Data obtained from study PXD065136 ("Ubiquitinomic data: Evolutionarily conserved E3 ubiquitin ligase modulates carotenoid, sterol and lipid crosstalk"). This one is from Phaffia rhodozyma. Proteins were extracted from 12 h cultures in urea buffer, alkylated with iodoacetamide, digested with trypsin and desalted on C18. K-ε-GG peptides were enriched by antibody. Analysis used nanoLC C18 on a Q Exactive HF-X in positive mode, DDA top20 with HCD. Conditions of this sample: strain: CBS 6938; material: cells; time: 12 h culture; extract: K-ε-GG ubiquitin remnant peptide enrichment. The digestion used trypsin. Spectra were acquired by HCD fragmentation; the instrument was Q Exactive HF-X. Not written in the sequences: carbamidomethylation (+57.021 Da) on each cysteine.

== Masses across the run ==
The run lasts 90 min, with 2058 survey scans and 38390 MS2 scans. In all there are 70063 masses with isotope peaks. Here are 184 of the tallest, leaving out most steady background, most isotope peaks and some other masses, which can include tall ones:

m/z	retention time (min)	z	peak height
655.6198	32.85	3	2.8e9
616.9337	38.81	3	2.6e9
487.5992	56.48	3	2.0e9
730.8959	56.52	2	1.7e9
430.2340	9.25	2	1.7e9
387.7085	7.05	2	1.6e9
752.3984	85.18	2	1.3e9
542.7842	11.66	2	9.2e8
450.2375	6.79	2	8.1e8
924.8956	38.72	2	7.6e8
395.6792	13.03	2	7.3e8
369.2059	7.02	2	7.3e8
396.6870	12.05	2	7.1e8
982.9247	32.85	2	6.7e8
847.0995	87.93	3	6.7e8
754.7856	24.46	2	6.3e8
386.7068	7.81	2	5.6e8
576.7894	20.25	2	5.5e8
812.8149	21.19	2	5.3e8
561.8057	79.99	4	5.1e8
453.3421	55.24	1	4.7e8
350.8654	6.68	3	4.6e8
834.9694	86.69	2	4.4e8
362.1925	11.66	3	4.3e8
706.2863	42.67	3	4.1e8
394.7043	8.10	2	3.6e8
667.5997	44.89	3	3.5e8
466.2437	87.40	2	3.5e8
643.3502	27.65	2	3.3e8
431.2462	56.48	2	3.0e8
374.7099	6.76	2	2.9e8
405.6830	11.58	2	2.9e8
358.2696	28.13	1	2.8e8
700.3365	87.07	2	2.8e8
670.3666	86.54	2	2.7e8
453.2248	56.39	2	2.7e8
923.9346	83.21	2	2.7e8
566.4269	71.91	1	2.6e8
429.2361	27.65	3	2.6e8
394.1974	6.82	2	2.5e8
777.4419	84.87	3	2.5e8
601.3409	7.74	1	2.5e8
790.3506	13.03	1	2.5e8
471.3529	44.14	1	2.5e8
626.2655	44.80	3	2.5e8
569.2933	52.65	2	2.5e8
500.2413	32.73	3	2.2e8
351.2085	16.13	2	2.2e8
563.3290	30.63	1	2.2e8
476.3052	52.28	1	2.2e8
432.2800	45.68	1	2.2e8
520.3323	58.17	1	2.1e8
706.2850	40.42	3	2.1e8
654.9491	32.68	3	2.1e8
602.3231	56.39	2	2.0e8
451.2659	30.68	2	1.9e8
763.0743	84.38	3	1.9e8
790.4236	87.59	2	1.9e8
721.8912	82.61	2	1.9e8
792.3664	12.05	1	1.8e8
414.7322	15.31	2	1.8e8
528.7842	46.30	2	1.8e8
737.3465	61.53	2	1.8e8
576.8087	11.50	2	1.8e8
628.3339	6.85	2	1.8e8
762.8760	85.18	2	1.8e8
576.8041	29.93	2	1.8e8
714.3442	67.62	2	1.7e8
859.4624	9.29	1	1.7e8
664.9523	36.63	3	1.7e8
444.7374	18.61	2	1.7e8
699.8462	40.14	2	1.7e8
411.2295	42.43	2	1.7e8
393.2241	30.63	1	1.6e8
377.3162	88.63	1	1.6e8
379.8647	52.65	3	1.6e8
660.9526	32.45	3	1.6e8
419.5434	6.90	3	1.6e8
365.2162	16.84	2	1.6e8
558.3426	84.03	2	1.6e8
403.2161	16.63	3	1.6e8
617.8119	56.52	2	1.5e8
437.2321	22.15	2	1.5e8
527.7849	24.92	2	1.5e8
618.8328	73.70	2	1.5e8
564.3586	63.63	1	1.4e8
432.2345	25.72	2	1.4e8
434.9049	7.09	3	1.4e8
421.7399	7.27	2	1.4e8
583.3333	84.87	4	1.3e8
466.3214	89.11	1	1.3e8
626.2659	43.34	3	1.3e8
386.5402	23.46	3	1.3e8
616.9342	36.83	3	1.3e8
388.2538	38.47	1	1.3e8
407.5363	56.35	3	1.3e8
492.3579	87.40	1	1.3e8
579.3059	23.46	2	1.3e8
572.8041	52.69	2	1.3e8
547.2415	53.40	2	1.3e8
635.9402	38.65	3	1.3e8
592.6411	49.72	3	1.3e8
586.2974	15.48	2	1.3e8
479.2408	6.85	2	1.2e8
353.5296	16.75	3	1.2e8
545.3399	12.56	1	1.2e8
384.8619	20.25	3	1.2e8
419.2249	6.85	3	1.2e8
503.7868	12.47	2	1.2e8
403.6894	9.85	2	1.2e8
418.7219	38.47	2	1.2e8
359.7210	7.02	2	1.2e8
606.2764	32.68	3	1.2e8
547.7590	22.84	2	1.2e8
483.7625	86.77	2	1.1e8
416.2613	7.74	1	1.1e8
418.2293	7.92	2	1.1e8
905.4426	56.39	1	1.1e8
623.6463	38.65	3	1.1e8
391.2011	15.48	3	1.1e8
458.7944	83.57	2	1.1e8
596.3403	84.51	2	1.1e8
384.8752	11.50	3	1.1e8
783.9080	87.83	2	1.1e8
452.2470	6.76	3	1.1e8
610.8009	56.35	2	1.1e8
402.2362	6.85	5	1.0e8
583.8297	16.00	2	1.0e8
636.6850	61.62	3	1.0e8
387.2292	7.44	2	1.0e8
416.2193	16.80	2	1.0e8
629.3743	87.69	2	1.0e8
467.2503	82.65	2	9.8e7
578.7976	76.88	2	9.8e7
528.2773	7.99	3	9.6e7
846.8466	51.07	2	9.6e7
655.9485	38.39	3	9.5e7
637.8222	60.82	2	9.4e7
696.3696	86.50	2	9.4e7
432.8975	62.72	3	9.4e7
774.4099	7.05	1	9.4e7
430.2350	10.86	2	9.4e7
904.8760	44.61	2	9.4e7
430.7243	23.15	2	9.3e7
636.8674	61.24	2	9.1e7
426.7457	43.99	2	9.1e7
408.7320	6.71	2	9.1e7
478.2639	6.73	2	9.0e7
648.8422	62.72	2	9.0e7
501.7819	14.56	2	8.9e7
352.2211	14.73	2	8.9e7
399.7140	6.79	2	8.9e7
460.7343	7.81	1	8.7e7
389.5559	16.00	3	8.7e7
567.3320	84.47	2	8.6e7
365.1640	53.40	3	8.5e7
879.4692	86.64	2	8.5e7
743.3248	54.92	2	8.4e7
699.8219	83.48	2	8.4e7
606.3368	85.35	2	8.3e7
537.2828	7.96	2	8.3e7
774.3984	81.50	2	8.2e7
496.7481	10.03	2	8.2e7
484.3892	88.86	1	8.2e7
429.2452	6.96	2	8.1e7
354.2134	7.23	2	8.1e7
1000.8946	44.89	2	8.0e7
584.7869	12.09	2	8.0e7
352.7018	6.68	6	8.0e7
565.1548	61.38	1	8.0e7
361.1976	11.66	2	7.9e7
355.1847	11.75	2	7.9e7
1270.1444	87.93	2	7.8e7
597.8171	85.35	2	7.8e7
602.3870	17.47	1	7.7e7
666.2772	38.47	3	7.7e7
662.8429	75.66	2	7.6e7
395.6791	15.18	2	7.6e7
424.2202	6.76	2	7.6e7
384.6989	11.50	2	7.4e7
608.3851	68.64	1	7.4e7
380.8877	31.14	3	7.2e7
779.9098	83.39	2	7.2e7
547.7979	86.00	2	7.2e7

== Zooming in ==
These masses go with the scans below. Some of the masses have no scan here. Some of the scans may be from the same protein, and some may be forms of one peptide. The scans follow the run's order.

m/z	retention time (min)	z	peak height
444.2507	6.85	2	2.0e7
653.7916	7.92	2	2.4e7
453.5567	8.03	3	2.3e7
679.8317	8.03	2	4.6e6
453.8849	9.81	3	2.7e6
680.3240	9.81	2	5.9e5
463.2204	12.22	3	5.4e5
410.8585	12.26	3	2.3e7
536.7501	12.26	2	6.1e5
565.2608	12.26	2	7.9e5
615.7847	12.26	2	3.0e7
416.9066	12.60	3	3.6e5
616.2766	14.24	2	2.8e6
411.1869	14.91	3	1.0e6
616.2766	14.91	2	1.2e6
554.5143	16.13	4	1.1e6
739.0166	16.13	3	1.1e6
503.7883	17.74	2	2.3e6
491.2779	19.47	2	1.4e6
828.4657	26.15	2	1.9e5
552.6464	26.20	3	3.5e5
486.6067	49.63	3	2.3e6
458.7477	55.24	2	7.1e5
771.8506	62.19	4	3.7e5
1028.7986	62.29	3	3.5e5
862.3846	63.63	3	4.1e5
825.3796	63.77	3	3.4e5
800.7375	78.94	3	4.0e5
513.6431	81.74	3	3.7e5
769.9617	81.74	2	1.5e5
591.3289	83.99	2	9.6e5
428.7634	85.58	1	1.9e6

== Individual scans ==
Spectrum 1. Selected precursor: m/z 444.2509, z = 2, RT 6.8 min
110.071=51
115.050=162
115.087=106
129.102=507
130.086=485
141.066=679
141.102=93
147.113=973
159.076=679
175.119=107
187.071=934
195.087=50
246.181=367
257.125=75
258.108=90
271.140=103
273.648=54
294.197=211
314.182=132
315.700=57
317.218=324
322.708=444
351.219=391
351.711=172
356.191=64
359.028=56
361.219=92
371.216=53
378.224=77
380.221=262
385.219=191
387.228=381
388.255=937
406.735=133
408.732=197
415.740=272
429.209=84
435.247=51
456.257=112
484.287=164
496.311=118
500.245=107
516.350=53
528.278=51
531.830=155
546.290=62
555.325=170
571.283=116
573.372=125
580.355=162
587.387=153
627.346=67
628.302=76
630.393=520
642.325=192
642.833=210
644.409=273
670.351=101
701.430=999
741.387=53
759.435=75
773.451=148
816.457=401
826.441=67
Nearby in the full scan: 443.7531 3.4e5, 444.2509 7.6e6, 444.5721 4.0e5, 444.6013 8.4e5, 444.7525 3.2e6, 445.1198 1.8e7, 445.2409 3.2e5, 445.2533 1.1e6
Ranked matches:
  ADAK[GG]AAVK | 99%
Protein: STM1-like N-terminal domain-containing protein (A0A0F7SWX1, Phaffia rhodozyma)
Fragment matches: 701.430: y6+; 147.113: y1+; 388.255: y4+; 187.071: b2+; 159.076: a2+; 630.393: y5+; 129.102: y1-H2O+; 130.086: y1-NH3+; 816.457: y7+; 351.219: y6++; 246.181: y2+; 317.218: y3+; 408.732: y7++; 642.325: b6+; 385.219: AK[GG]A internal; 484.287: K[GG]AAV internal; 314.182: AK[GG] internal; 571.283: b5+; 456.257: AK[GG]AA internal; 500.245: b4+; 258.108: b3+; 429.209: DAK[GG] internal; 315.700: y5++; 741.387: b7+; 435.247: parent-H2O++

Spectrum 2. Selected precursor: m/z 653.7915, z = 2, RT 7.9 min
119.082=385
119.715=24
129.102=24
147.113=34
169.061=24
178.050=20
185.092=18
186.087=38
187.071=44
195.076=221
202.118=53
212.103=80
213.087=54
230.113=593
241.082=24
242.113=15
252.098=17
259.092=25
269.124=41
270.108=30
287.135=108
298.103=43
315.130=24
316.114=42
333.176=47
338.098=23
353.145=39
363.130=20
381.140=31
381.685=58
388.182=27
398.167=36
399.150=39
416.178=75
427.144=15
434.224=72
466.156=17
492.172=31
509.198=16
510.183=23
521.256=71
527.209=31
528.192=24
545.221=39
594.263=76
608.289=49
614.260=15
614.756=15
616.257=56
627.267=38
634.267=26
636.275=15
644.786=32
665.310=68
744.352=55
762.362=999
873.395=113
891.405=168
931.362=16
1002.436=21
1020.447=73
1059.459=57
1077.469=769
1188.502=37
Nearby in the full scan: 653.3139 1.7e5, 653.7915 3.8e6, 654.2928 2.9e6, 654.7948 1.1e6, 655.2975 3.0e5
Ranked matches:
  TQGEEPGSSTGEK | 99%
Protein: STM1-like N-terminal domain-containing protein (A0A0F7SWX1, Phaffia rhodozyma)
Fragment matches: 762.362: y8+; 1077.469: y11+; 230.113: b2+; 891.405: y9+; 873.395: y9-H2O+; 287.135: b3+; 212.103: b2-H2O+; 594.263: y12-H2O++; 416.178: b4+; 1020.447: y10+; 434.224: y4+; 521.256: y5+; 665.310: y7+; 381.685: y8++; 1059.459: y11-H2O+; 744.352: y8-H2O+; 213.087: b2-NH3+; 202.118: a2+; 608.289: y6+; 333.176: y3+; 187.071: GE internal; 298.103: GEE-H2O internal; 316.114: GEE internal; 269.124: b3-H2O+; 399.150: b4-NH3+; 545.221: b5+; 186.087: QG internal; 1188.502: y12-NH3+; 398.167: b4-H2O+; 147.113: y1+; 644.786: parent-H2O++; 527.209: b5-H2O+; 270.108: b3-NH3+; 388.182: a4+; 259.092: EE internal; 315.130: QGE internal; 528.192: b5-NH3+; 169.061: GE-H2O internal; 241.082: EE-H2O internal; 129.102: y1-H2O+; 1002.436: y10-H2O+; 242.113: PGS internal

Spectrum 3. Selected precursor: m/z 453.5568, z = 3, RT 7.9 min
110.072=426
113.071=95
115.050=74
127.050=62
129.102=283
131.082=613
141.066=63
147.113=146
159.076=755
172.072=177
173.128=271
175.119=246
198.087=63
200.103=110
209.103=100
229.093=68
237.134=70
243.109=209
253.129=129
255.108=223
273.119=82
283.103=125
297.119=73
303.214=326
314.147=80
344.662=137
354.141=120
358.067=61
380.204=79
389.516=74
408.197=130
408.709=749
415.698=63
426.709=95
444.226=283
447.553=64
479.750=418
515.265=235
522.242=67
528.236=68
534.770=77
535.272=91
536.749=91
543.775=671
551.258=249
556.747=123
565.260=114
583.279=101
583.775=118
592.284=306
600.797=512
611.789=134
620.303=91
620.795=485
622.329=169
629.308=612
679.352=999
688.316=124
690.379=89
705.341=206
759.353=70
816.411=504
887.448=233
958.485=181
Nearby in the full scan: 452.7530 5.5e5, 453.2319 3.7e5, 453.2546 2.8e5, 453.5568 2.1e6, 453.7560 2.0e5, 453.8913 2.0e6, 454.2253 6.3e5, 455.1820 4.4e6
Ranked matches:
  TGNGAAAHGGFDRK | 99%
Protein: STM1-like N-terminal domain-containing protein (A0A0F7SWX1, Phaffia rhodozyma)
Fragment matches: 679.352: y6+; 159.076: b2+; 408.709: y7++; 543.775: y11++; 131.082: a2+; 629.308: y13++; 600.797: y12++; 816.411: y7+; 620.795: y13-NH3++; 110.072: immonium H; 479.750: y9++; 303.214: y2+; 592.284: y12-NH3++; 444.226: y8++; 129.102: y1-H2O+; 515.265: y10++; 887.448: y8+; 255.108: b3-H2O+; 243.109: NGA internal; 958.485: y9+; 172.072: GN internal; 622.329: y5+; 147.113: y1+; 200.103: GAA internal; 209.103: AH internal; 535.272: y11-H2O++ isotope; 620.303: y13-H2O++; 273.119: b3+; 314.147: NGAA internal; 534.770: y11-H2O++; 115.050: GG internal; 229.093: GNG internal; 447.553: parent-H2O+++; 141.066: b2-H2O+

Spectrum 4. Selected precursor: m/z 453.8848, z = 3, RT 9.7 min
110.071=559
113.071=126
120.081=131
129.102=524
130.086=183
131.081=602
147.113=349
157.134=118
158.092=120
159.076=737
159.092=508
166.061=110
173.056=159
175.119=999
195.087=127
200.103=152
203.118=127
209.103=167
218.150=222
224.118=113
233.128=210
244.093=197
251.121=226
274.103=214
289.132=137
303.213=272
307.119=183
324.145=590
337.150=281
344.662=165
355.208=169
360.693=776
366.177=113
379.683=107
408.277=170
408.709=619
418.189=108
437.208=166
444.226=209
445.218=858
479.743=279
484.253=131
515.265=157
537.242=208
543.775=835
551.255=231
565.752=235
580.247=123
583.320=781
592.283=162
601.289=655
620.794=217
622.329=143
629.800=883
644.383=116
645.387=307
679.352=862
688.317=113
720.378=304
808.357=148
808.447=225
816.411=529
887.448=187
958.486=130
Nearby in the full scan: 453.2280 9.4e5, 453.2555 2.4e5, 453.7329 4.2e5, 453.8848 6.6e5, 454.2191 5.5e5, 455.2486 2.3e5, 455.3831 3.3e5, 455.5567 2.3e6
Relative to scan 3, this peptide measures about 0.98 Da heavier. Recurring here: that scan's y7+, y7++, y8+, y8++, y9+, y9++, y10++ and y11++. Shifted by that mass, divided by the ion's charge: scan 3's b3+ to 274.103, y12++ to 601.289, y13++ to 629.800.
Ranked matches:
  TGN[Deamidated]GAAAHGGFDRK | 99%
Protein: STM1-like N-terminal domain-containing protein (A0A0F7SWX1, Phaffia rhodozyma)
Fragment matches: 629.800: y13++; 679.352: y6+; 543.775: y11++; 159.076: b2+; 601.289: y12++; 408.709: y7++; 131.081: a2+; 110.071: immonium H; 816.411: y7+; 129.102: y1-H2O+; 147.113: y1+; 479.743: y9++; 303.213: y2+; 620.794: y13-H2O++; 274.103: b3+; 444.226: y8++; 244.093: N[Deamidated]GA internal; 887.448: y8+; 130.086: y1-NH3+; 209.103: AH internal; 592.283: y12-H2O++; 173.056: GN[Deamidated] internal; 515.265: y10++; 200.103: GAA internal; 622.329: y5+; 120.081: immonium F; 958.486: y9+; 195.087: HG internal

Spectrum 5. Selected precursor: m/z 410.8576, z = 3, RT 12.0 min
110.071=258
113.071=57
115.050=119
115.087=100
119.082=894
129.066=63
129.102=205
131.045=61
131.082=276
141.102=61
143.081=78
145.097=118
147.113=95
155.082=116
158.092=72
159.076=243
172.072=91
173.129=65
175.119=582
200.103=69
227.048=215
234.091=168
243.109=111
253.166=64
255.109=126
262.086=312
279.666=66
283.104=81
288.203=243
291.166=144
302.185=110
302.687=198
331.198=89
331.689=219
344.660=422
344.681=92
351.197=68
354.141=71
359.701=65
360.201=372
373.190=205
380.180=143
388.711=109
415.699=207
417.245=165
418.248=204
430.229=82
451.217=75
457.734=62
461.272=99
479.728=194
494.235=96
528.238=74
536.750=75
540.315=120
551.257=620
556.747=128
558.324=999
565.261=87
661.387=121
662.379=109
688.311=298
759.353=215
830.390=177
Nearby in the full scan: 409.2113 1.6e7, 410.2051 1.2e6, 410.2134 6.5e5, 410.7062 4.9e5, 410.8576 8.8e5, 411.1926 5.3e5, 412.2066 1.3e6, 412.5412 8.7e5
Against scan 3, this peptide measures about 128.10 Da lighter. The peaks in common include scan 3's b2+. Shifted by that mass, divided by the ion's charge: that scan's y2+ to 175.119 (y1+ here), y5+ to 494.235 (y4+ here), y6+ to 551.257 (y5+ here), y7+ to 688.311 (y6+ here), y7++ to 344.660 (y6++ here).
Ranked matches:
  TGNGAAAHGGFDR | 99%
Protein: STM1-like N-terminal domain-containing protein (A0A0F7SWX1, Phaffia rhodozyma)
Fragment matches: 551.257: y5+; 175.119: y1+; 344.660: y6++; 688.311: y6+; 131.082: a2+; 110.071: immonium H; 159.076: b2+; 759.353: y7+; 415.699: y8++; 479.728: y10++; 830.390: y8+; 380.180: y7++; 556.747: y12-NH3++; 255.109: b3-H2O+; 243.109: NGA internal; 494.235: y4+; 565.261: y12++; 451.217: y9++; 536.750: y11++; 528.238: y11-NH3++; 158.092: y1-NH3+; 200.103: GAA internal

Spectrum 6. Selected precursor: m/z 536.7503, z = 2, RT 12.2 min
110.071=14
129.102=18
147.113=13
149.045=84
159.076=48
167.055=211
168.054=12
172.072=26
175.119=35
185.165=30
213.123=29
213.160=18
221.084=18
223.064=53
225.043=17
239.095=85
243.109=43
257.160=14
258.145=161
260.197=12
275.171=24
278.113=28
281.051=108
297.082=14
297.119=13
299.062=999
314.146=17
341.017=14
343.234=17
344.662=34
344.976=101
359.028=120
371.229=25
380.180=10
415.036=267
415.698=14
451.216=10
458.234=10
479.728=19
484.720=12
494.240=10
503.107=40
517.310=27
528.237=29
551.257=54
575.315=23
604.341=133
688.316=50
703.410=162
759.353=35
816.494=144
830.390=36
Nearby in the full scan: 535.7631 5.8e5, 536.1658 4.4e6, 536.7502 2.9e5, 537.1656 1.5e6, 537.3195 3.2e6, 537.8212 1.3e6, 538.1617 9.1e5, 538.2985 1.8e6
Compared with scan 5, this peptide measures about 158.06 Da lighter. The two peak together, so the shorter may have broken off the longer in the ion source. Shared peaks include that scan's y6+, y6++, y7+, y7++, y8+, y8++, y9++ and y10++.
Ranked matches:
  NGAAAHGGFDR | 90%
Protein: STM1-like N-terminal domain-containing protein (A0A0F7SWX1, Phaffia rhodozyma)
Fragment matches: 551.257: y5+; 688.316: y6+; 243.109: b3+; 830.390: y8+; 175.119: y1+; 759.353: y7+; 344.662: y6++; 528.237: parent-NH3++; 172.072: b2+; 479.728: y10++; 314.146: b4+; 415.698: y8++; 110.071: immonium H; 297.119: b4-NH3+; 380.180: y7++; 451.216: y9++; 494.240: y4+

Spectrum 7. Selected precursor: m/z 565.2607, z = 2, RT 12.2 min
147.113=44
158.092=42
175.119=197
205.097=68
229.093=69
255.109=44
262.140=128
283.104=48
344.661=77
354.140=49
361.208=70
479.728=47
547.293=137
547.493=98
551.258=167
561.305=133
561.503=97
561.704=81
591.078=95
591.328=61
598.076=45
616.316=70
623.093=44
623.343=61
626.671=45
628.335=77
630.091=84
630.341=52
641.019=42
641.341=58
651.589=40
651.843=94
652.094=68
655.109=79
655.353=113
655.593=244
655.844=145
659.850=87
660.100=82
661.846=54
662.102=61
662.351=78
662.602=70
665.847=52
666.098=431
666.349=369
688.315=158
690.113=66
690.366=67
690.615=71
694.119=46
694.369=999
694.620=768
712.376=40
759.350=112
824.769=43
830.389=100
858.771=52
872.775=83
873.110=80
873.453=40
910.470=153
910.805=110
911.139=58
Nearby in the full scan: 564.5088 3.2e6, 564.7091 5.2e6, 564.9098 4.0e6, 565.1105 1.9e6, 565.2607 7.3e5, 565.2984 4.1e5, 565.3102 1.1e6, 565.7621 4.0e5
Compared with scan 6, the neutral mass is about 57.02 Da heavier. The two peak together, so the shorter may have broken off the longer in the ion source. Shared peaks include scan 6's y1+, y5+, y6+, y6++, y7+, y8+ and y10++. Shifted by that mass: scan 6's b2+ to 229.093 (b3+ here).
Ranked matches:
  GNGAAAHGGFDR | 90%
Protein: STM1-like N-terminal domain-containing protein (A0A0F7SWX1, Phaffia rhodozyma)
Fragment matches: 175.119: y1+; 551.258: y5+; 688.315: y6+; 759.350: y7+; 830.389: y8+; 344.661: y6++; 229.093: b3+; 354.140: b5-NH3+; 283.104: b4-NH3+; 479.728: y10++; 158.092: y1-NH3+

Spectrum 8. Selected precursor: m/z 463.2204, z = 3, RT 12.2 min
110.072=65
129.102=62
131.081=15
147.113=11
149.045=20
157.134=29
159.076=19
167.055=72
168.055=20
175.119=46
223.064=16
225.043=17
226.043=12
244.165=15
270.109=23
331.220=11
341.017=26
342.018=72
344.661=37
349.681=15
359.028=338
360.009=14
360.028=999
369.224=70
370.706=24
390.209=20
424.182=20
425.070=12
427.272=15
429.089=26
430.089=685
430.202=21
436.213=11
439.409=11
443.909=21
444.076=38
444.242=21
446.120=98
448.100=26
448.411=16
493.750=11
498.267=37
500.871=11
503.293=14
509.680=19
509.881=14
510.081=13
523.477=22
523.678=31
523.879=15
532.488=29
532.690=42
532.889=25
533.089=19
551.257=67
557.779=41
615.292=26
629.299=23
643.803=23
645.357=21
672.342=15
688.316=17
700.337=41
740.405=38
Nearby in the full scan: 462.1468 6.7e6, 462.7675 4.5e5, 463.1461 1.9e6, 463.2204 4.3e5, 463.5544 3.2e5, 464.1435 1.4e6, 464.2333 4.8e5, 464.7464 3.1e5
Relative to scan 5, the neutral mass is about 157.09 Da heavier. Shared peaks include that scan's y1+, y5+, y6+ and y6++.
Ranked matches:
  RTGN[Deamidated]GAAAHGGFDR | 60%
  other | 40%
Protein: STM1-like N-terminal domain-containing protein (A0A0F7SWX1, Phaffia rhodozyma), if the peptide is right
Fragment matches: 551.257: y5+; 110.072: immonium H; 175.119: y1+; 700.337: b8+; 344.661: y6++; 629.299: b7+; 430.202: b4+; 688.316: y6+; 672.342: a8+

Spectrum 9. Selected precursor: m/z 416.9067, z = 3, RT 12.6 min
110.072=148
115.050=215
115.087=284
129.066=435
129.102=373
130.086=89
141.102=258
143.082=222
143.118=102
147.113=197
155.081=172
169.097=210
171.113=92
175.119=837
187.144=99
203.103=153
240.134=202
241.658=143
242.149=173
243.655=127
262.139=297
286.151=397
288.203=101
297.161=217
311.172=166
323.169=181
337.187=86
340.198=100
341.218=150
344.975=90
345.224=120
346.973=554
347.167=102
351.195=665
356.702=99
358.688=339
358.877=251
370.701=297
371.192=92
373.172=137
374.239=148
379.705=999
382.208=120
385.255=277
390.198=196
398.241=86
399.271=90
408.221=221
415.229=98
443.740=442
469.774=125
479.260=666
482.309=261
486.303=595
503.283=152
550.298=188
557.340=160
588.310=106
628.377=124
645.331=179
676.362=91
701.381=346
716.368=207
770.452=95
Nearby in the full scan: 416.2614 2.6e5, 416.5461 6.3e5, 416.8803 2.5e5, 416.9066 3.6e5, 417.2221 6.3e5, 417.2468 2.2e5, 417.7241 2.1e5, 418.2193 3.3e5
Ranked matches:
  AAPAPAAAAAPK[GG]K | 99%
Protein: STM1-like N-terminal domain-containing protein (A0A0F7SWX1, Phaffia rhodozyma)
Fragment matches: 479.260: b6+; 486.303: y3+; 129.102: y1-H2O+; 115.087: a2+; 143.082: b2+; 408.221: b5+; 240.134: b3+; 147.113: y1+; 550.298: b7+; 311.172: b4+; 557.340: y4+; 243.655: y3++; 469.774: y9++; 628.377: y5+; 382.208: PAAAA internal; 770.452: y7+; 130.086: y1-NH3+; 337.187: APAP internal

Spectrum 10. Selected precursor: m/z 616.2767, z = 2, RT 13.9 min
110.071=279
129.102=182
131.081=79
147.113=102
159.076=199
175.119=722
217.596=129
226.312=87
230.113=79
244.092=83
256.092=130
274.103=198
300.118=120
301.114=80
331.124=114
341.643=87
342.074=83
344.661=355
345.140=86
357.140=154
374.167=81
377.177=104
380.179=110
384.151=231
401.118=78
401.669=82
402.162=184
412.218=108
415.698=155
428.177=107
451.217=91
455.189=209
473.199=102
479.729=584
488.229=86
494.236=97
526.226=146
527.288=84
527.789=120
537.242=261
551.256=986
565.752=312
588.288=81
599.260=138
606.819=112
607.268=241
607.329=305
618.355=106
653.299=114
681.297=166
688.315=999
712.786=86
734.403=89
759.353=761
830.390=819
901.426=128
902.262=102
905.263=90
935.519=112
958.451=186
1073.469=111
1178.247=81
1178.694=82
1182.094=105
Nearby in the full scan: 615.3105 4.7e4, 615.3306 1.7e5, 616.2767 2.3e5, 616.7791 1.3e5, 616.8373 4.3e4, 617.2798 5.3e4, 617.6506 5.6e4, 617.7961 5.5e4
Against scan 5, the neutral mass is about 0.99 Da heavier. Shared peaks include scan 5's y6+, y6++, y7+, y7++, y8+, y8++, y9++ and y10++. Moved by the same mass, divided by the ion's charge: that scan's y11++ to 537.242, y12++ to 565.752.
Ranked matches:
  TGN[Deamidated]GAAAHGGFDR | 99%
Protein: STM1-like N-terminal domain-containing protein (A0A0F7SWX1, Phaffia rhodozyma)
Fragment matches: 688.315: y6+; 551.256: y5+; 830.390: y8+; 759.353: y7+; 175.119: y1+; 479.729: y10++; 344.661: y6++; 565.752: y12++; 110.071: immonium H; 537.242: y11++; 607.268: parent-H2O++; 384.151: b5-H2O+; 455.189: b6-H2O+; 159.076: b2+; 274.103: b3+; 958.451: y10+; 402.162: b5+; 681.297: b8+; 415.698: y8++; 526.226: b7-H2O+; 256.092: b3-H2O+; 901.426: y9+; 331.124: b4+; 653.299: a8+; 1073.469: y11+; 380.179: y7++; 473.199: b6+; 494.236: y4+; 451.217: y9++; 244.092: N[Deamidated]GA internal; 374.167: a5+; 301.114: GN[Deamidated]GA internal; 131.081: a2+

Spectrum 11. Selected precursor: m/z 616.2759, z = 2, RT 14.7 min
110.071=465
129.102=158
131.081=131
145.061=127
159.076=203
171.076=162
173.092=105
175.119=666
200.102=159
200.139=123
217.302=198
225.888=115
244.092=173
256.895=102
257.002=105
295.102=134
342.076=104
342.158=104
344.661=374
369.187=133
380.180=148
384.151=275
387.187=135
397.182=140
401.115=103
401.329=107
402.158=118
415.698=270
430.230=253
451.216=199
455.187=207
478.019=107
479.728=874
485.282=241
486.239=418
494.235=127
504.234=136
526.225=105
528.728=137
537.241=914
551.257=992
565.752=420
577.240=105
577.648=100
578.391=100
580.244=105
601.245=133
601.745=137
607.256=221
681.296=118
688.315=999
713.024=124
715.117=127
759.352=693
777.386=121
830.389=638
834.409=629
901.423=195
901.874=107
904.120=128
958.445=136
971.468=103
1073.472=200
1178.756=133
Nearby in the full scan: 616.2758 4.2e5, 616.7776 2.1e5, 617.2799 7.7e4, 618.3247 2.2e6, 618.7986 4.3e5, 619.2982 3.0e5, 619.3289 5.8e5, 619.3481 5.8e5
Same precursor as scan 10. Shared peaks include that scan's y8++, y9+, y9++, y10+, y10++, y11+, y11++ and y12++.
Ranked matches:
  TGN[Deamidated]GAAAHGGFDR | 99%
Protein: STM1-like N-terminal domain-containing protein (A0A0F7SWX1, Phaffia rhodozyma)
Fragment matches: 688.315: y6+; 551.257: y5+; 537.241: y11++; 479.728: y10++; 759.352: y7+; 175.119: y1+; 830.389: y8+; 110.071: immonium H; 565.752: y12++; 344.661: y6++; 384.151: b5-H2O+; 415.698: y8++; 455.187: b6-H2O+; 159.076: b2+; 1073.472: y11+; 451.216: y9++; 901.423: y9+; 244.092: N[Deamidated]GA internal; 200.102: GAA internal; 380.180: y7++; 528.728: y11-NH3++; 958.445: y10+; 131.081: a2+; 494.235: y4+; 402.158: b5+; 681.296: b8+; 526.225: b7-H2O+

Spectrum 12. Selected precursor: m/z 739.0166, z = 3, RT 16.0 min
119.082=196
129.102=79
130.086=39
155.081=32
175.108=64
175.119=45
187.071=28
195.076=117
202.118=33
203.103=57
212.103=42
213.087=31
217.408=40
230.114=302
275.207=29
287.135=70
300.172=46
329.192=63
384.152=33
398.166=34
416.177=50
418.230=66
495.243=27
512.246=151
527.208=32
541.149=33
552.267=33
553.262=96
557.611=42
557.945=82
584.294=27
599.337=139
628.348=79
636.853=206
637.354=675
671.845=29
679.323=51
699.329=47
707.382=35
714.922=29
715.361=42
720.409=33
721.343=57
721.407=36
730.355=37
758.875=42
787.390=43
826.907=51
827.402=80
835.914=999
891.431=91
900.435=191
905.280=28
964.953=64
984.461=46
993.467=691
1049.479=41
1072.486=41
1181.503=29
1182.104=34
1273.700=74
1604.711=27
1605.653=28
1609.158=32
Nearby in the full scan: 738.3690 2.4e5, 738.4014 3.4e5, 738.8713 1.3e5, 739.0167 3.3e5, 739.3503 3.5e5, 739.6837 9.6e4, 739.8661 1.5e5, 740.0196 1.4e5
Against scan 2, the neutral mass is about 908.46 Da heavier. The peaks in common include that scan's b2+, b3+ and b4+. Shifted by that mass, divided by the ion's charge: that scan's y8++ to 835.914 (y15++ here).
Ranked matches:
  TQGEEPGSSTGEK[GG]VDNRPGR | 99%
Protein: STM1-like N-terminal domain-containing protein (A0A0F7SWX1, Phaffia rhodozyma)
Fragment matches: 835.914: y15++; 993.467: y18++; 230.114: b2+; 900.435: y16++; 599.337: y5+; 891.431: y16-H2O++; 827.402: y15-NH3++; 287.135: b3+; 964.953: y17++; 329.192: y3+; 826.907: y15-H2O++; 416.177: b4+; 984.461: y18-H2O++; 300.172: y5++; 175.119: y1+; 787.390: y14++; 758.875: y13++; 715.361: y12++; 212.103: b2-H2O+; 398.166: b4-H2O+; 202.118: a2+; 527.208: b5-H2O+; 155.081: PG internal; 213.087: b2-NH3+; 671.845: y11++; 187.071: GE internal; 584.294: y9-NH3++

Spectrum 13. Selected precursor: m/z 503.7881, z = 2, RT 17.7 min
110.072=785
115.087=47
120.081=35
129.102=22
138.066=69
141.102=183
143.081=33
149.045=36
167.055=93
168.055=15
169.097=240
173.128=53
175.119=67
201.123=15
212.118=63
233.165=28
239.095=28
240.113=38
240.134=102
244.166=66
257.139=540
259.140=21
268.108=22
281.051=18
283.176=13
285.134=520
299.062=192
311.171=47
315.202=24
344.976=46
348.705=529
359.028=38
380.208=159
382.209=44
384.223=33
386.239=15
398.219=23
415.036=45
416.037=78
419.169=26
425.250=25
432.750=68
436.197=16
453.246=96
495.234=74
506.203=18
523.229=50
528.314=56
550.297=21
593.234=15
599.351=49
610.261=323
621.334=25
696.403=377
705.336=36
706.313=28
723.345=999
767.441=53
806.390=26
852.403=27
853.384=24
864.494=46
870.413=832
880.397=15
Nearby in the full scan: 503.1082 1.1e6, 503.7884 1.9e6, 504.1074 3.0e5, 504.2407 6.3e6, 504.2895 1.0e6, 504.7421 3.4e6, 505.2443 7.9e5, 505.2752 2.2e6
Relative to scan 9, this peptide measures about 242.14 Da lighter. Recurring here: scan 9's b2+, b3+, b4+ and b7+. Moved by the same mass, divided by the ion's charge: that scan's y3+ to 244.166 (y2+ here), y4+ to 315.202 (y3+ here), y5+ to 386.239 (y4+ here), y7+ to 528.314 (y6+ here), y9++ to 348.705 (y8++ here).
Ranked matches:
  AAPAPAAAAAPK | 99%
Protein: STM1-like N-terminal domain-containing protein (A0A0F7SWX1, Phaffia rhodozyma)
Fragment matches: 348.705: y8++; 696.403: y8+; 240.134: b3+; 453.246: PAAAAA internal; 432.750: y10++; 244.166: y2+; 528.314: y6+; 767.441: y9+; 599.351: y7+; 311.171: b4+; 115.087: a2+; 864.494: y10+; 382.209: PAAAA internal; 143.081: b2+; 384.223: y9++; 621.334: b8+; 315.202: y3+; 129.102: y1-H2O+; 550.297: b7+; 386.239: y4+; 283.176: a4+
Probably co-isolated: HFLSSCTR/2 at m/z 504.24, with 175.119: y1+; 285.134: b2+; 398.219: b3+; 436.197: y3+; 523.229: y4+; 610.261: y5+; 723.345: y6+; 870.413: y7+

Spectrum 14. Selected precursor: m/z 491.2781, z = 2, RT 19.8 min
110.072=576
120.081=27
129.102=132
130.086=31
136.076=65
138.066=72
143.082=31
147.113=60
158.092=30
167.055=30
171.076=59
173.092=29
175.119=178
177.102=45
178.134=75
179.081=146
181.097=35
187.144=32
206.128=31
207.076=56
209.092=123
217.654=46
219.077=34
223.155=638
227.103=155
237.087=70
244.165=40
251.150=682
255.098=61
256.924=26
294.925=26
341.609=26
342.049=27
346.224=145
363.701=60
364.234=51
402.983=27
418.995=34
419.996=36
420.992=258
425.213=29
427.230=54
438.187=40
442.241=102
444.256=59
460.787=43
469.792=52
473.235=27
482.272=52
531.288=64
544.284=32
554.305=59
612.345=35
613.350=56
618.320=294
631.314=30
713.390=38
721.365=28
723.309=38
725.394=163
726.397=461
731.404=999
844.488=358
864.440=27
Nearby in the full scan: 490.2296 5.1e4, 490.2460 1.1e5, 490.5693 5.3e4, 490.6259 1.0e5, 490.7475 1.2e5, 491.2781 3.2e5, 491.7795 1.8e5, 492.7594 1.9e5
Ranked matches:
  HLLSSPATR | 99%
Protein: Xpg i-region protein (A0A0F7SG56, Phaffia rhodozyma)
Fragment matches: 731.404: y7+; 251.150: b2+; 223.155: a2+; 110.072: immonium H; 844.488: y8+; 618.320: y6+; 175.119: y1+; 346.224: b3-H2O+; 531.288: y5+; 444.256: y4+; 427.230: y4-NH3+; 482.272: parent-H2O++; 364.234: b3+; 713.390: y7-H2O+; 158.092: y1-NH3+; 173.092: AT internal

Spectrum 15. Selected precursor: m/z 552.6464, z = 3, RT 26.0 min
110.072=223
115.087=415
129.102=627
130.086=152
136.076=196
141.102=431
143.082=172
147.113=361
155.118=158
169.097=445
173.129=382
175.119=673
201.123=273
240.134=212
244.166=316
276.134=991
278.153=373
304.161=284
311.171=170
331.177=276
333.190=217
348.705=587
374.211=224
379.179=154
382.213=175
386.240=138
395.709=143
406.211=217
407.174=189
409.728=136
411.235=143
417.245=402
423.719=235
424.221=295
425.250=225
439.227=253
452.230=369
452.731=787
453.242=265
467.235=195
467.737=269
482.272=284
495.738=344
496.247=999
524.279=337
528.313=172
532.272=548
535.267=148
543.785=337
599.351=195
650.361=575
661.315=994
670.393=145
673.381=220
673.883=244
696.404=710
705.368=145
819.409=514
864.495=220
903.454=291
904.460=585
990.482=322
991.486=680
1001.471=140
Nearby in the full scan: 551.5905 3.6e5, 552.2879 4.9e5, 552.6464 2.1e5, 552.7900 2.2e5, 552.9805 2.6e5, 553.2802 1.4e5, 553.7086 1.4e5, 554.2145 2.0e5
Compared with scan 13, the neutral mass is about 649.36 Da heavier. Shared peaks include scan 13's b4+, y2+, y4+, y6+, y7+, y8+, y8++ and y10+.
Ranked matches:
  AAPAPK[GG]AAPAPAAAAAPK | 99%
Protein: STM1-like N-terminal domain-containing protein (A0A0F7SWX1, Phaffia rhodozyma)
Fragment matches: 696.404: y8+; 129.102: y1-H2O+; 348.705: y8++; 650.361: b6+; 115.087: a2+; 147.113: y1+; 244.166: y2+; 482.272: APK[GG]A internal; 673.883: y14++ isotope; 864.495: y10+; 673.381: y14++; 240.134: b3+; 599.351: y7+; 143.082: b2+; 528.313: y6+; 311.171: b4+; 130.086: y1-NH3+; 411.235: APK[GG] internal; 386.240: y4+

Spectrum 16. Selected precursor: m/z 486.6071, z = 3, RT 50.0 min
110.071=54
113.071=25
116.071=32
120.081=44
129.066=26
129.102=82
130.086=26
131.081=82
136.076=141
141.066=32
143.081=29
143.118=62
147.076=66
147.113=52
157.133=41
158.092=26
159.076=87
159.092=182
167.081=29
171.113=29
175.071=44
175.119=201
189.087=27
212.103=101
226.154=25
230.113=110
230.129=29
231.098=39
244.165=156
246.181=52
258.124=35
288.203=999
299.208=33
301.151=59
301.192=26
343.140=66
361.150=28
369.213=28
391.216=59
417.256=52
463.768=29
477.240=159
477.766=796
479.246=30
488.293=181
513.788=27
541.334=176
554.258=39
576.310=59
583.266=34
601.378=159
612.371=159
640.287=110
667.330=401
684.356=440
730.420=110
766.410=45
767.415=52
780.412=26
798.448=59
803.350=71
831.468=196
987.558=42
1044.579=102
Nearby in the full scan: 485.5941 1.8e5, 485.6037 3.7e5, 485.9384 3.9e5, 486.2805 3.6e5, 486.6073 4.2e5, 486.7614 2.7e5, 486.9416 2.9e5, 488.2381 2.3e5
Ranked matches:
  ASAAIGGVTELAK[GG]R | 99%
Protein: STM1-like N-terminal domain-containing protein (A0A0F7SWX1, Phaffia rhodozyma)
Fragment matches: 175.119: y1+; 831.468: y6+; 488.293: y3+; 601.378: y4+; 730.420: y5+; 230.113: b3+; 1044.579: y9+; 212.103: b3-H2O+; 159.076: b2+; 131.081: a2+; 301.151: b4+; 417.256: y2+; 987.558: y8+; 141.066: b2-H2O+; 513.788: y9-H2O++; 158.092: y1-NH3+; 301.192: y4++

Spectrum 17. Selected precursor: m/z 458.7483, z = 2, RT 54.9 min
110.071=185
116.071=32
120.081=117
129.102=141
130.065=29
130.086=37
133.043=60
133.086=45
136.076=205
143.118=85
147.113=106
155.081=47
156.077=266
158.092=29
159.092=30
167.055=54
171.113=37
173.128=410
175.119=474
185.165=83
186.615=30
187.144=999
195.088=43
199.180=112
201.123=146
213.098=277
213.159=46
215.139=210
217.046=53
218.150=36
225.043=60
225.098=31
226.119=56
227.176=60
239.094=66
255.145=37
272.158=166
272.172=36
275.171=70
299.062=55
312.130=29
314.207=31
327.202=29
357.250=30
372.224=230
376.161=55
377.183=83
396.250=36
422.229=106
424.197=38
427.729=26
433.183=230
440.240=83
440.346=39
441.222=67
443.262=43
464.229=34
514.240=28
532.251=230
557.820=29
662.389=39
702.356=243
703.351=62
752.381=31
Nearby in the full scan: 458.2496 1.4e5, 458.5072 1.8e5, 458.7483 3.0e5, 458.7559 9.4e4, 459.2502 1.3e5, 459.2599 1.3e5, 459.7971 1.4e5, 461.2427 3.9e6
Ranked matches: no reliable match

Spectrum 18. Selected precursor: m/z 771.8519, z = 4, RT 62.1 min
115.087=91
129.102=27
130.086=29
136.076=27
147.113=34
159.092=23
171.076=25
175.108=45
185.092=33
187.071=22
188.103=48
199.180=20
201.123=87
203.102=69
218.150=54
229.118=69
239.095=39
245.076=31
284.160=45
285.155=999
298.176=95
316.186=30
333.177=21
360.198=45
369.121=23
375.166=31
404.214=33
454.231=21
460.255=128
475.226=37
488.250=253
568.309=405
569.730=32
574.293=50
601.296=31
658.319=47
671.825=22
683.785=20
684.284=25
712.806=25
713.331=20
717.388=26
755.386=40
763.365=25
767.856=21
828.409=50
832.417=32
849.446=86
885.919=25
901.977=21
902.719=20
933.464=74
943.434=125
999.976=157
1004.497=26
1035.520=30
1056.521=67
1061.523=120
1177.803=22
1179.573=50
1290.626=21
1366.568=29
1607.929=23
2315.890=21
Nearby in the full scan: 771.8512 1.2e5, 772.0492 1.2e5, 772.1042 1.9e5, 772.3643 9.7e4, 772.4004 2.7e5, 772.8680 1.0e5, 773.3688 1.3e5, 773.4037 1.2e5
Ranked matches:
  VEQGWGHEDGAAELADETQGATDAK[GG]ADAK | 90%
Protein: STM1-like N-terminal domain-containing protein (A0A0F7SWX1, Phaffia rhodozyma)
Fragment matches: 1061.523: y10+; 201.123: a2+; 933.464: y8+; 229.118: b2+; 218.150: y2+; 147.113: y1+; 404.214: y4+; 832.417: y7+; 1366.568: b13+; 130.086: y1-NH3+; 129.102: y1-H2O+; 1004.497: y9+; 717.388: y6+; 684.284: b13++ isotope; 159.092: immonium W; 1290.626: y12+; 333.177: y3+; 767.856: y14++; 683.785: b13++

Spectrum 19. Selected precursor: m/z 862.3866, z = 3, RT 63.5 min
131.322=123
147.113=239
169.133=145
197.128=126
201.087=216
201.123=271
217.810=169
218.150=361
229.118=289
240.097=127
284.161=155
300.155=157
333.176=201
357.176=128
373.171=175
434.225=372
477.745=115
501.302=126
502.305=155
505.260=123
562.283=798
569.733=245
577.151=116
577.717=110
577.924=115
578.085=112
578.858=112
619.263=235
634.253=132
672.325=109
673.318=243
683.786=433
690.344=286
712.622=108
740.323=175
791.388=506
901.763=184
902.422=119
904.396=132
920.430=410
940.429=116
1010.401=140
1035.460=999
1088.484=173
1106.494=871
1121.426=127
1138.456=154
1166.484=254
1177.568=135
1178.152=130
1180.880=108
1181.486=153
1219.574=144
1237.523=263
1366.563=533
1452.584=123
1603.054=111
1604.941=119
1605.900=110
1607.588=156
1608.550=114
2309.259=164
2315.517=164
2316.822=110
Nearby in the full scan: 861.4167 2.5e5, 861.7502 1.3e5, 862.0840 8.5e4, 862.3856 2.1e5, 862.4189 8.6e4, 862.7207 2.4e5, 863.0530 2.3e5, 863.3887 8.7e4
Relative to scan 18, this peptide measures about 499.24 Da lighter. The peaks in common include that scan's b2+, b13+, b13++, y1+, y2+ and y3+. Shifted by that mass: that scan's y8+ to 434.225 (y4+ here), y9+ to 505.260 (y5+ here), y10+ to 562.283 (y6+ here), y12+ to 791.388 (y8+ here).
Ranked matches:
  VEQGWGHEDGAAELADETQGATDAK | 99%
Protein: STM1-like N-terminal domain-containing protein (A0A0F7SWX1, Phaffia rhodozyma)
Fragment matches: 1035.460: y10+; 1106.494: y11+; 562.283: y6+; 1366.563: b13+; 791.388: y8+; 683.786: b13++; 920.430: y9+; 434.225: y4+; 218.150: y2+; 229.118: b2+; 690.344: y7+; 201.123: a2+; 1237.523: b12+; 1166.484: b11+; 673.318: y7-NH3+; 147.113: y1+; 619.263: b12++; 201.087: AE internal; 333.176: y3+; 740.323: b14++; 1088.484: y11-H2O+; 300.155: LAD internal; 1219.574: y12+; 357.176: b3+; 505.260: y5+; 902.422: y9-H2O+; 672.325: y7-H2O+

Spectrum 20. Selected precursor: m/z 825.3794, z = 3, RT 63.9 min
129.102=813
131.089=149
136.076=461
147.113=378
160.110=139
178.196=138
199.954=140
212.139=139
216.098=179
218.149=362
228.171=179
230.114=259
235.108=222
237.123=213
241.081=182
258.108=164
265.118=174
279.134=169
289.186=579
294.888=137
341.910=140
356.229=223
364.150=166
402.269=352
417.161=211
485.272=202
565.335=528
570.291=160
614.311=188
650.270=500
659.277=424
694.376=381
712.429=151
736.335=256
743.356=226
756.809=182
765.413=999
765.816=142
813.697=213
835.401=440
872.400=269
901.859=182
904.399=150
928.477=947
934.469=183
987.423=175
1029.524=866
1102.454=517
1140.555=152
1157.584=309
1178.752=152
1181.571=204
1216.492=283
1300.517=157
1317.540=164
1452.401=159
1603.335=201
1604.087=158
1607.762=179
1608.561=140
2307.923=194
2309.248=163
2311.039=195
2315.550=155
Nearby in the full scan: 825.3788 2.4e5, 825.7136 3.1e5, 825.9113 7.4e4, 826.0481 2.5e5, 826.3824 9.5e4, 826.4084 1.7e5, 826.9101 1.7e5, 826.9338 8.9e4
Ranked matches:
  KVQEEEEDDNTQTYAEYLAAK | 99%
Protein: STM1-like N-terminal domain-containing protein (A0A0F7SWX1, Phaffia rhodozyma)
Fragment matches: 765.413: y7+; 928.477: y8+; 1029.524: y9+; 129.102: y1-H2O+; 289.186: y3+; 565.335: y5+; 1102.454: b9+; 650.270: b11-H2O++; 136.076: immonium Y; 659.277: b11++; 694.376: y6+; 147.113: y1+; 218.149: y2+; 402.269: y4+; 1157.584: y10+; 1216.492: b10+; 872.400: b7+; 230.114: TQ internal; 743.356: b6+; 356.229: b3+; 235.108: YA internal; 237.123: TY-CO internal; 485.272: b4+; 614.311: b5+; 228.171: b2+; 216.098: NT internal; 987.423: b8+; 265.118: TY internal; 364.150: YAE internal; 258.108: QE internal; 1317.540: b11+; 570.291: y10-H2O++; 1300.517: b11-NH3+; 1140.555: y10-NH3+

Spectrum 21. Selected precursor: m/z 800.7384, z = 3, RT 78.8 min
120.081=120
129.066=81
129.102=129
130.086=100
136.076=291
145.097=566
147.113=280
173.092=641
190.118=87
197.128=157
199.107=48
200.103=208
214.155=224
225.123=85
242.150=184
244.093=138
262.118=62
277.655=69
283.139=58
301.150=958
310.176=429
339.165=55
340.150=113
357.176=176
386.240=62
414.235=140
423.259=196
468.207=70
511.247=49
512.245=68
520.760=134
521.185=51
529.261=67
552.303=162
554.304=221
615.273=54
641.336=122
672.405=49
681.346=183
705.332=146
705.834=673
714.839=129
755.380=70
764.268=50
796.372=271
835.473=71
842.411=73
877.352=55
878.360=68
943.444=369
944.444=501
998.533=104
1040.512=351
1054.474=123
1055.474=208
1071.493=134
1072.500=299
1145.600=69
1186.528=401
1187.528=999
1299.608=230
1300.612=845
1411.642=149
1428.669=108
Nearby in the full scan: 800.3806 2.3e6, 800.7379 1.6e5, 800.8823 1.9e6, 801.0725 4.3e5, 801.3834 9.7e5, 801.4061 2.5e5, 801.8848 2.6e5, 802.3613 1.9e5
Ranked matches:
  KPVLAYYYFNTPTSNSPPNAR | 99%
Protein: Xpg i-region protein (A0A0F7SG56, Phaffia rhodozyma)
Fragment matches: 1040.512: y10+; 136.076: immonium Y; 554.304: y5+; 520.760: y10++; 641.336: y6+; 120.081: immonium F; 998.533: b8+; 842.411: y8+; 835.473: b7+; 755.380: y7+; 1145.600: b9+; 277.655: y5++; 512.245: y10-NH3++; 672.405: b6+

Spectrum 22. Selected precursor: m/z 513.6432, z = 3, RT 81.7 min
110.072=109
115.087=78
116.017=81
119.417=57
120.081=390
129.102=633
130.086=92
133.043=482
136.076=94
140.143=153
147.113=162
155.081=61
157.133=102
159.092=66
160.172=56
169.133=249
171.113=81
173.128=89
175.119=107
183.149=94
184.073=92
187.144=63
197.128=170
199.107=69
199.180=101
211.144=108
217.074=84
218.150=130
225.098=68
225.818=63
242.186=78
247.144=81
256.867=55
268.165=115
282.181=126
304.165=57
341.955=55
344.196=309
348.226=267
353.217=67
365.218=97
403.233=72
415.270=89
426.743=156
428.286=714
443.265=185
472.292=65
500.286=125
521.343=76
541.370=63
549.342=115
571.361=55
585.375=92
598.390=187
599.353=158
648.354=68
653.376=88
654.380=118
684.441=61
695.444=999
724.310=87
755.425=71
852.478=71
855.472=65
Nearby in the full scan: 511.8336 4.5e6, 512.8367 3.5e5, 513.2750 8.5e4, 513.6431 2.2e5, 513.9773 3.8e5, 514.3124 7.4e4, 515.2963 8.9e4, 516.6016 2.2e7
Ranked matches:
  IKPVFVCPGLPLAK | 99%
Protein: Xpg i-region protein (A0A0F7SG56, Phaffia rhodozyma)
Fragment matches: 695.444: y7+; 428.286: y4+; 129.102: y1-H2O+; 133.043: immonium C(cam); 120.081: immonium F; 344.196: PVF internal; 348.226: y7++; 598.390: y6+; 443.265: PVFV internal; 147.113: y1+; 218.150: y2+; 282.181: PLA internal; 549.342: PGLPLA internal; 268.165: PGL internal; 211.144: b4-NH3++; 365.218: PGLP internal; 585.375: b5+; 130.086: y1-NH3+; 242.186: b2+; 472.292: KPVF internal; 855.472: y8+; 541.370: y5+; 684.441: b6+

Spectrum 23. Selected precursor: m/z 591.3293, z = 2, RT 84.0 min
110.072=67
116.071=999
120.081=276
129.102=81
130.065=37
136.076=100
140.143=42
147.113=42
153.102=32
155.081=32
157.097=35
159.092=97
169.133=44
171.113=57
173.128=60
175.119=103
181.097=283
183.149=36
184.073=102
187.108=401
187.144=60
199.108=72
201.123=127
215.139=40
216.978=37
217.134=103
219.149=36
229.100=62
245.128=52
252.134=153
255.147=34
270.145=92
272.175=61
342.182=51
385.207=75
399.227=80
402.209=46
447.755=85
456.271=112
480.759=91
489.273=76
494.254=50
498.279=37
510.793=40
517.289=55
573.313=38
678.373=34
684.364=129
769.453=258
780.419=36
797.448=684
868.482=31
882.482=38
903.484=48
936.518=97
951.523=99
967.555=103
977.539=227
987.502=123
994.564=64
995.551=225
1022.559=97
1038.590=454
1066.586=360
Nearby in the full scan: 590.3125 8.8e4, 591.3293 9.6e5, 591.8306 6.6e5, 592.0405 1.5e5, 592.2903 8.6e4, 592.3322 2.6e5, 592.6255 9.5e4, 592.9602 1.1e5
Ranked matches:
  WLRPMLPTAP | 99%
Protein: Xpg i-region protein (A0A0F7SG56, Phaffia rhodozyma)
Fragment matches: 116.071: y1+; 797.448: b6+; 1038.590: a9+; 187.108: y2+; 1066.586: b9+; 181.097: PT-H2O internal; 769.453: a6+; 977.539: b8-H2O+; 995.551: b8+; 684.364: b5+; 456.271: b3+; 967.555: a8+; 159.092: immonium W; 270.145: y3-H2O+; 447.755: b7++; 399.227: b6++; 489.273: b8-H2O++; 385.207: y4+; 199.108: PT internal; 229.100: PM internal; 272.175: a2+; 171.113: PT-CO internal; 342.182: PML internal; 882.482: y8+; 498.279: b8++; 780.419: b6-NH3+

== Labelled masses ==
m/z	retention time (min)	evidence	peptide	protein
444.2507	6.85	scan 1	ADAK[GG]AAVK	STM1-like N-terminal domain-containing protein (A0A0F7SWX1)
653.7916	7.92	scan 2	TQGEEPGSSTGEK	STM1-like N-terminal domain-containing protein (A0A0F7SWX1)
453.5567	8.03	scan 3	TGNGAAAHGGFDRK	STM1-like N-terminal domain-containing protein (A0A0F7SWX1)
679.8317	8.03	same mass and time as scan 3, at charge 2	TGNGAAAHGGFDRK	STM1-like N-terminal domain-containing protein (A0A0F7SWX1)
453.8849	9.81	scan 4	TGN[Deamidated]GAAAHGGFDRK	STM1-like N-terminal domain-containing protein (A0A0F7SWX1)
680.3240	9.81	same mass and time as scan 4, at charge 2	TGN[Deamidated]GAAAHGGFDRK	STM1-like N-terminal domain-containing protein (A0A0F7SWX1)
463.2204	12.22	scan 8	RTGN[Deamidated]GAAAHGGFDR (uncertain)	STM1-like N-terminal domain-containing protein (A0A0F7SWX1), if the peptide is right
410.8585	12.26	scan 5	TGNGAAAHGGFDR	STM1-like N-terminal domain-containing protein (A0A0F7SWX1)
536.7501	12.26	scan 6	NGAAAHGGFDR	STM1-like N-terminal domain-containing protein (A0A0F7SWX1)
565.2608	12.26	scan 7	GNGAAAHGGFDR	STM1-like N-terminal domain-containing protein (A0A0F7SWX1)
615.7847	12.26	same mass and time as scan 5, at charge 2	TGNGAAAHGGFDR	STM1-like N-terminal domain-containing protein (A0A0F7SWX1)
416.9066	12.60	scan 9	AAPAPAAAAAPK[GG]K	STM1-like N-terminal domain-containing protein (A0A0F7SWX1)
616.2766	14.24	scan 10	TGN[Deamidated]GAAAHGGFDR	STM1-like N-terminal domain-containing protein (A0A0F7SWX1)
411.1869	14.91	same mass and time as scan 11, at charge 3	TGN[Deamidated]GAAAHGGFDR	STM1-like N-terminal domain-containing protein (A0A0F7SWX1)
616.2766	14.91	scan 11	TGN[Deamidated]GAAAHGGFDR	STM1-like N-terminal domain-containing protein (A0A0F7SWX1)
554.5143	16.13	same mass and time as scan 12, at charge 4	TQGEEPGSSTGEK[GG]VDNRPGR	STM1-like N-terminal domain-containing protein (A0A0F7SWX1)
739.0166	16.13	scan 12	TQGEEPGSSTGEK[GG]VDNRPGR	STM1-like N-terminal domain-containing protein (A0A0F7SWX1)
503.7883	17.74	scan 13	AAPAPAAAAAPK	STM1-like N-terminal domain-containing protein (A0A0F7SWX1)
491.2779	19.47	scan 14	HLLSSPATR	Xpg i-region protein (A0A0F7SG56)
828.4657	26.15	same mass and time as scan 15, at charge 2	AAPAPK[GG]AAPAPAAAAAPK	STM1-like N-terminal domain-containing protein (A0A0F7SWX1)
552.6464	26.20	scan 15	AAPAPK[GG]AAPAPAAAAAPK	STM1-like N-terminal domain-containing protein (A0A0F7SWX1)
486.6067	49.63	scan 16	ASAAIGGVTELAK[GG]R	STM1-like N-terminal domain-containing protein (A0A0F7SWX1)
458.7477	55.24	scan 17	not assigned	-
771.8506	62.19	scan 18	VEQGWGHEDGAAELADETQGATDAK[GG]ADAK	STM1-like N-terminal domain-containing protein (A0A0F7SWX1)
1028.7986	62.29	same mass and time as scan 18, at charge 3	VEQGWGHEDGAAELADETQGATDAK[GG]ADAK	STM1-like N-terminal domain-containing protein (A0A0F7SWX1)
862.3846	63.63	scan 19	VEQGWGHEDGAAELADETQGATDAK	STM1-like N-terminal domain-containing protein (A0A0F7SWX1)
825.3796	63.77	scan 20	KVQEEEEDDNTQTYAEYLAAK	STM1-like N-terminal domain-containing protein (A0A0F7SWX1)
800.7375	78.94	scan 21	KPVLAYYYFNTPTSNSPPNAR	Xpg i-region protein (A0A0F7SG56)
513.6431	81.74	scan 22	IKPVFVCPGLPLAK	Xpg i-region protein (A0A0F7SG56)
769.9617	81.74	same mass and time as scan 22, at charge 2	IKPVFVCPGLPLAK	Xpg i-region protein (A0A0F7SG56)
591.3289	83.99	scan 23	WLRPMLPTAP	Xpg i-region protein (A0A0F7SG56)
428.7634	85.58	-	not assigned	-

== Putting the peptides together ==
- Scans 1, 2, 3, 4, 5, 6, 7, 9, 10, 11, 12, 13, 15, 16, 18, 19 and 20: 14 peptides of STM1-like N-terminal domain-containing protein (A0A0F7SWX1, Phaffia rhodozyma). These scans cover residues 31-49, 67-86, 101-114, 125-157 and 177-211 of its 330 residues. Scan 8 may belong here too.
- Scans 14, 21, 22 and 23: 4 peptides of Xpg i-region protein (A0A0F7SG56, Phaffia rhodozyma). These scans cover residues 38-46, 76-89, 421-441 and 801-810 of its 810 residues.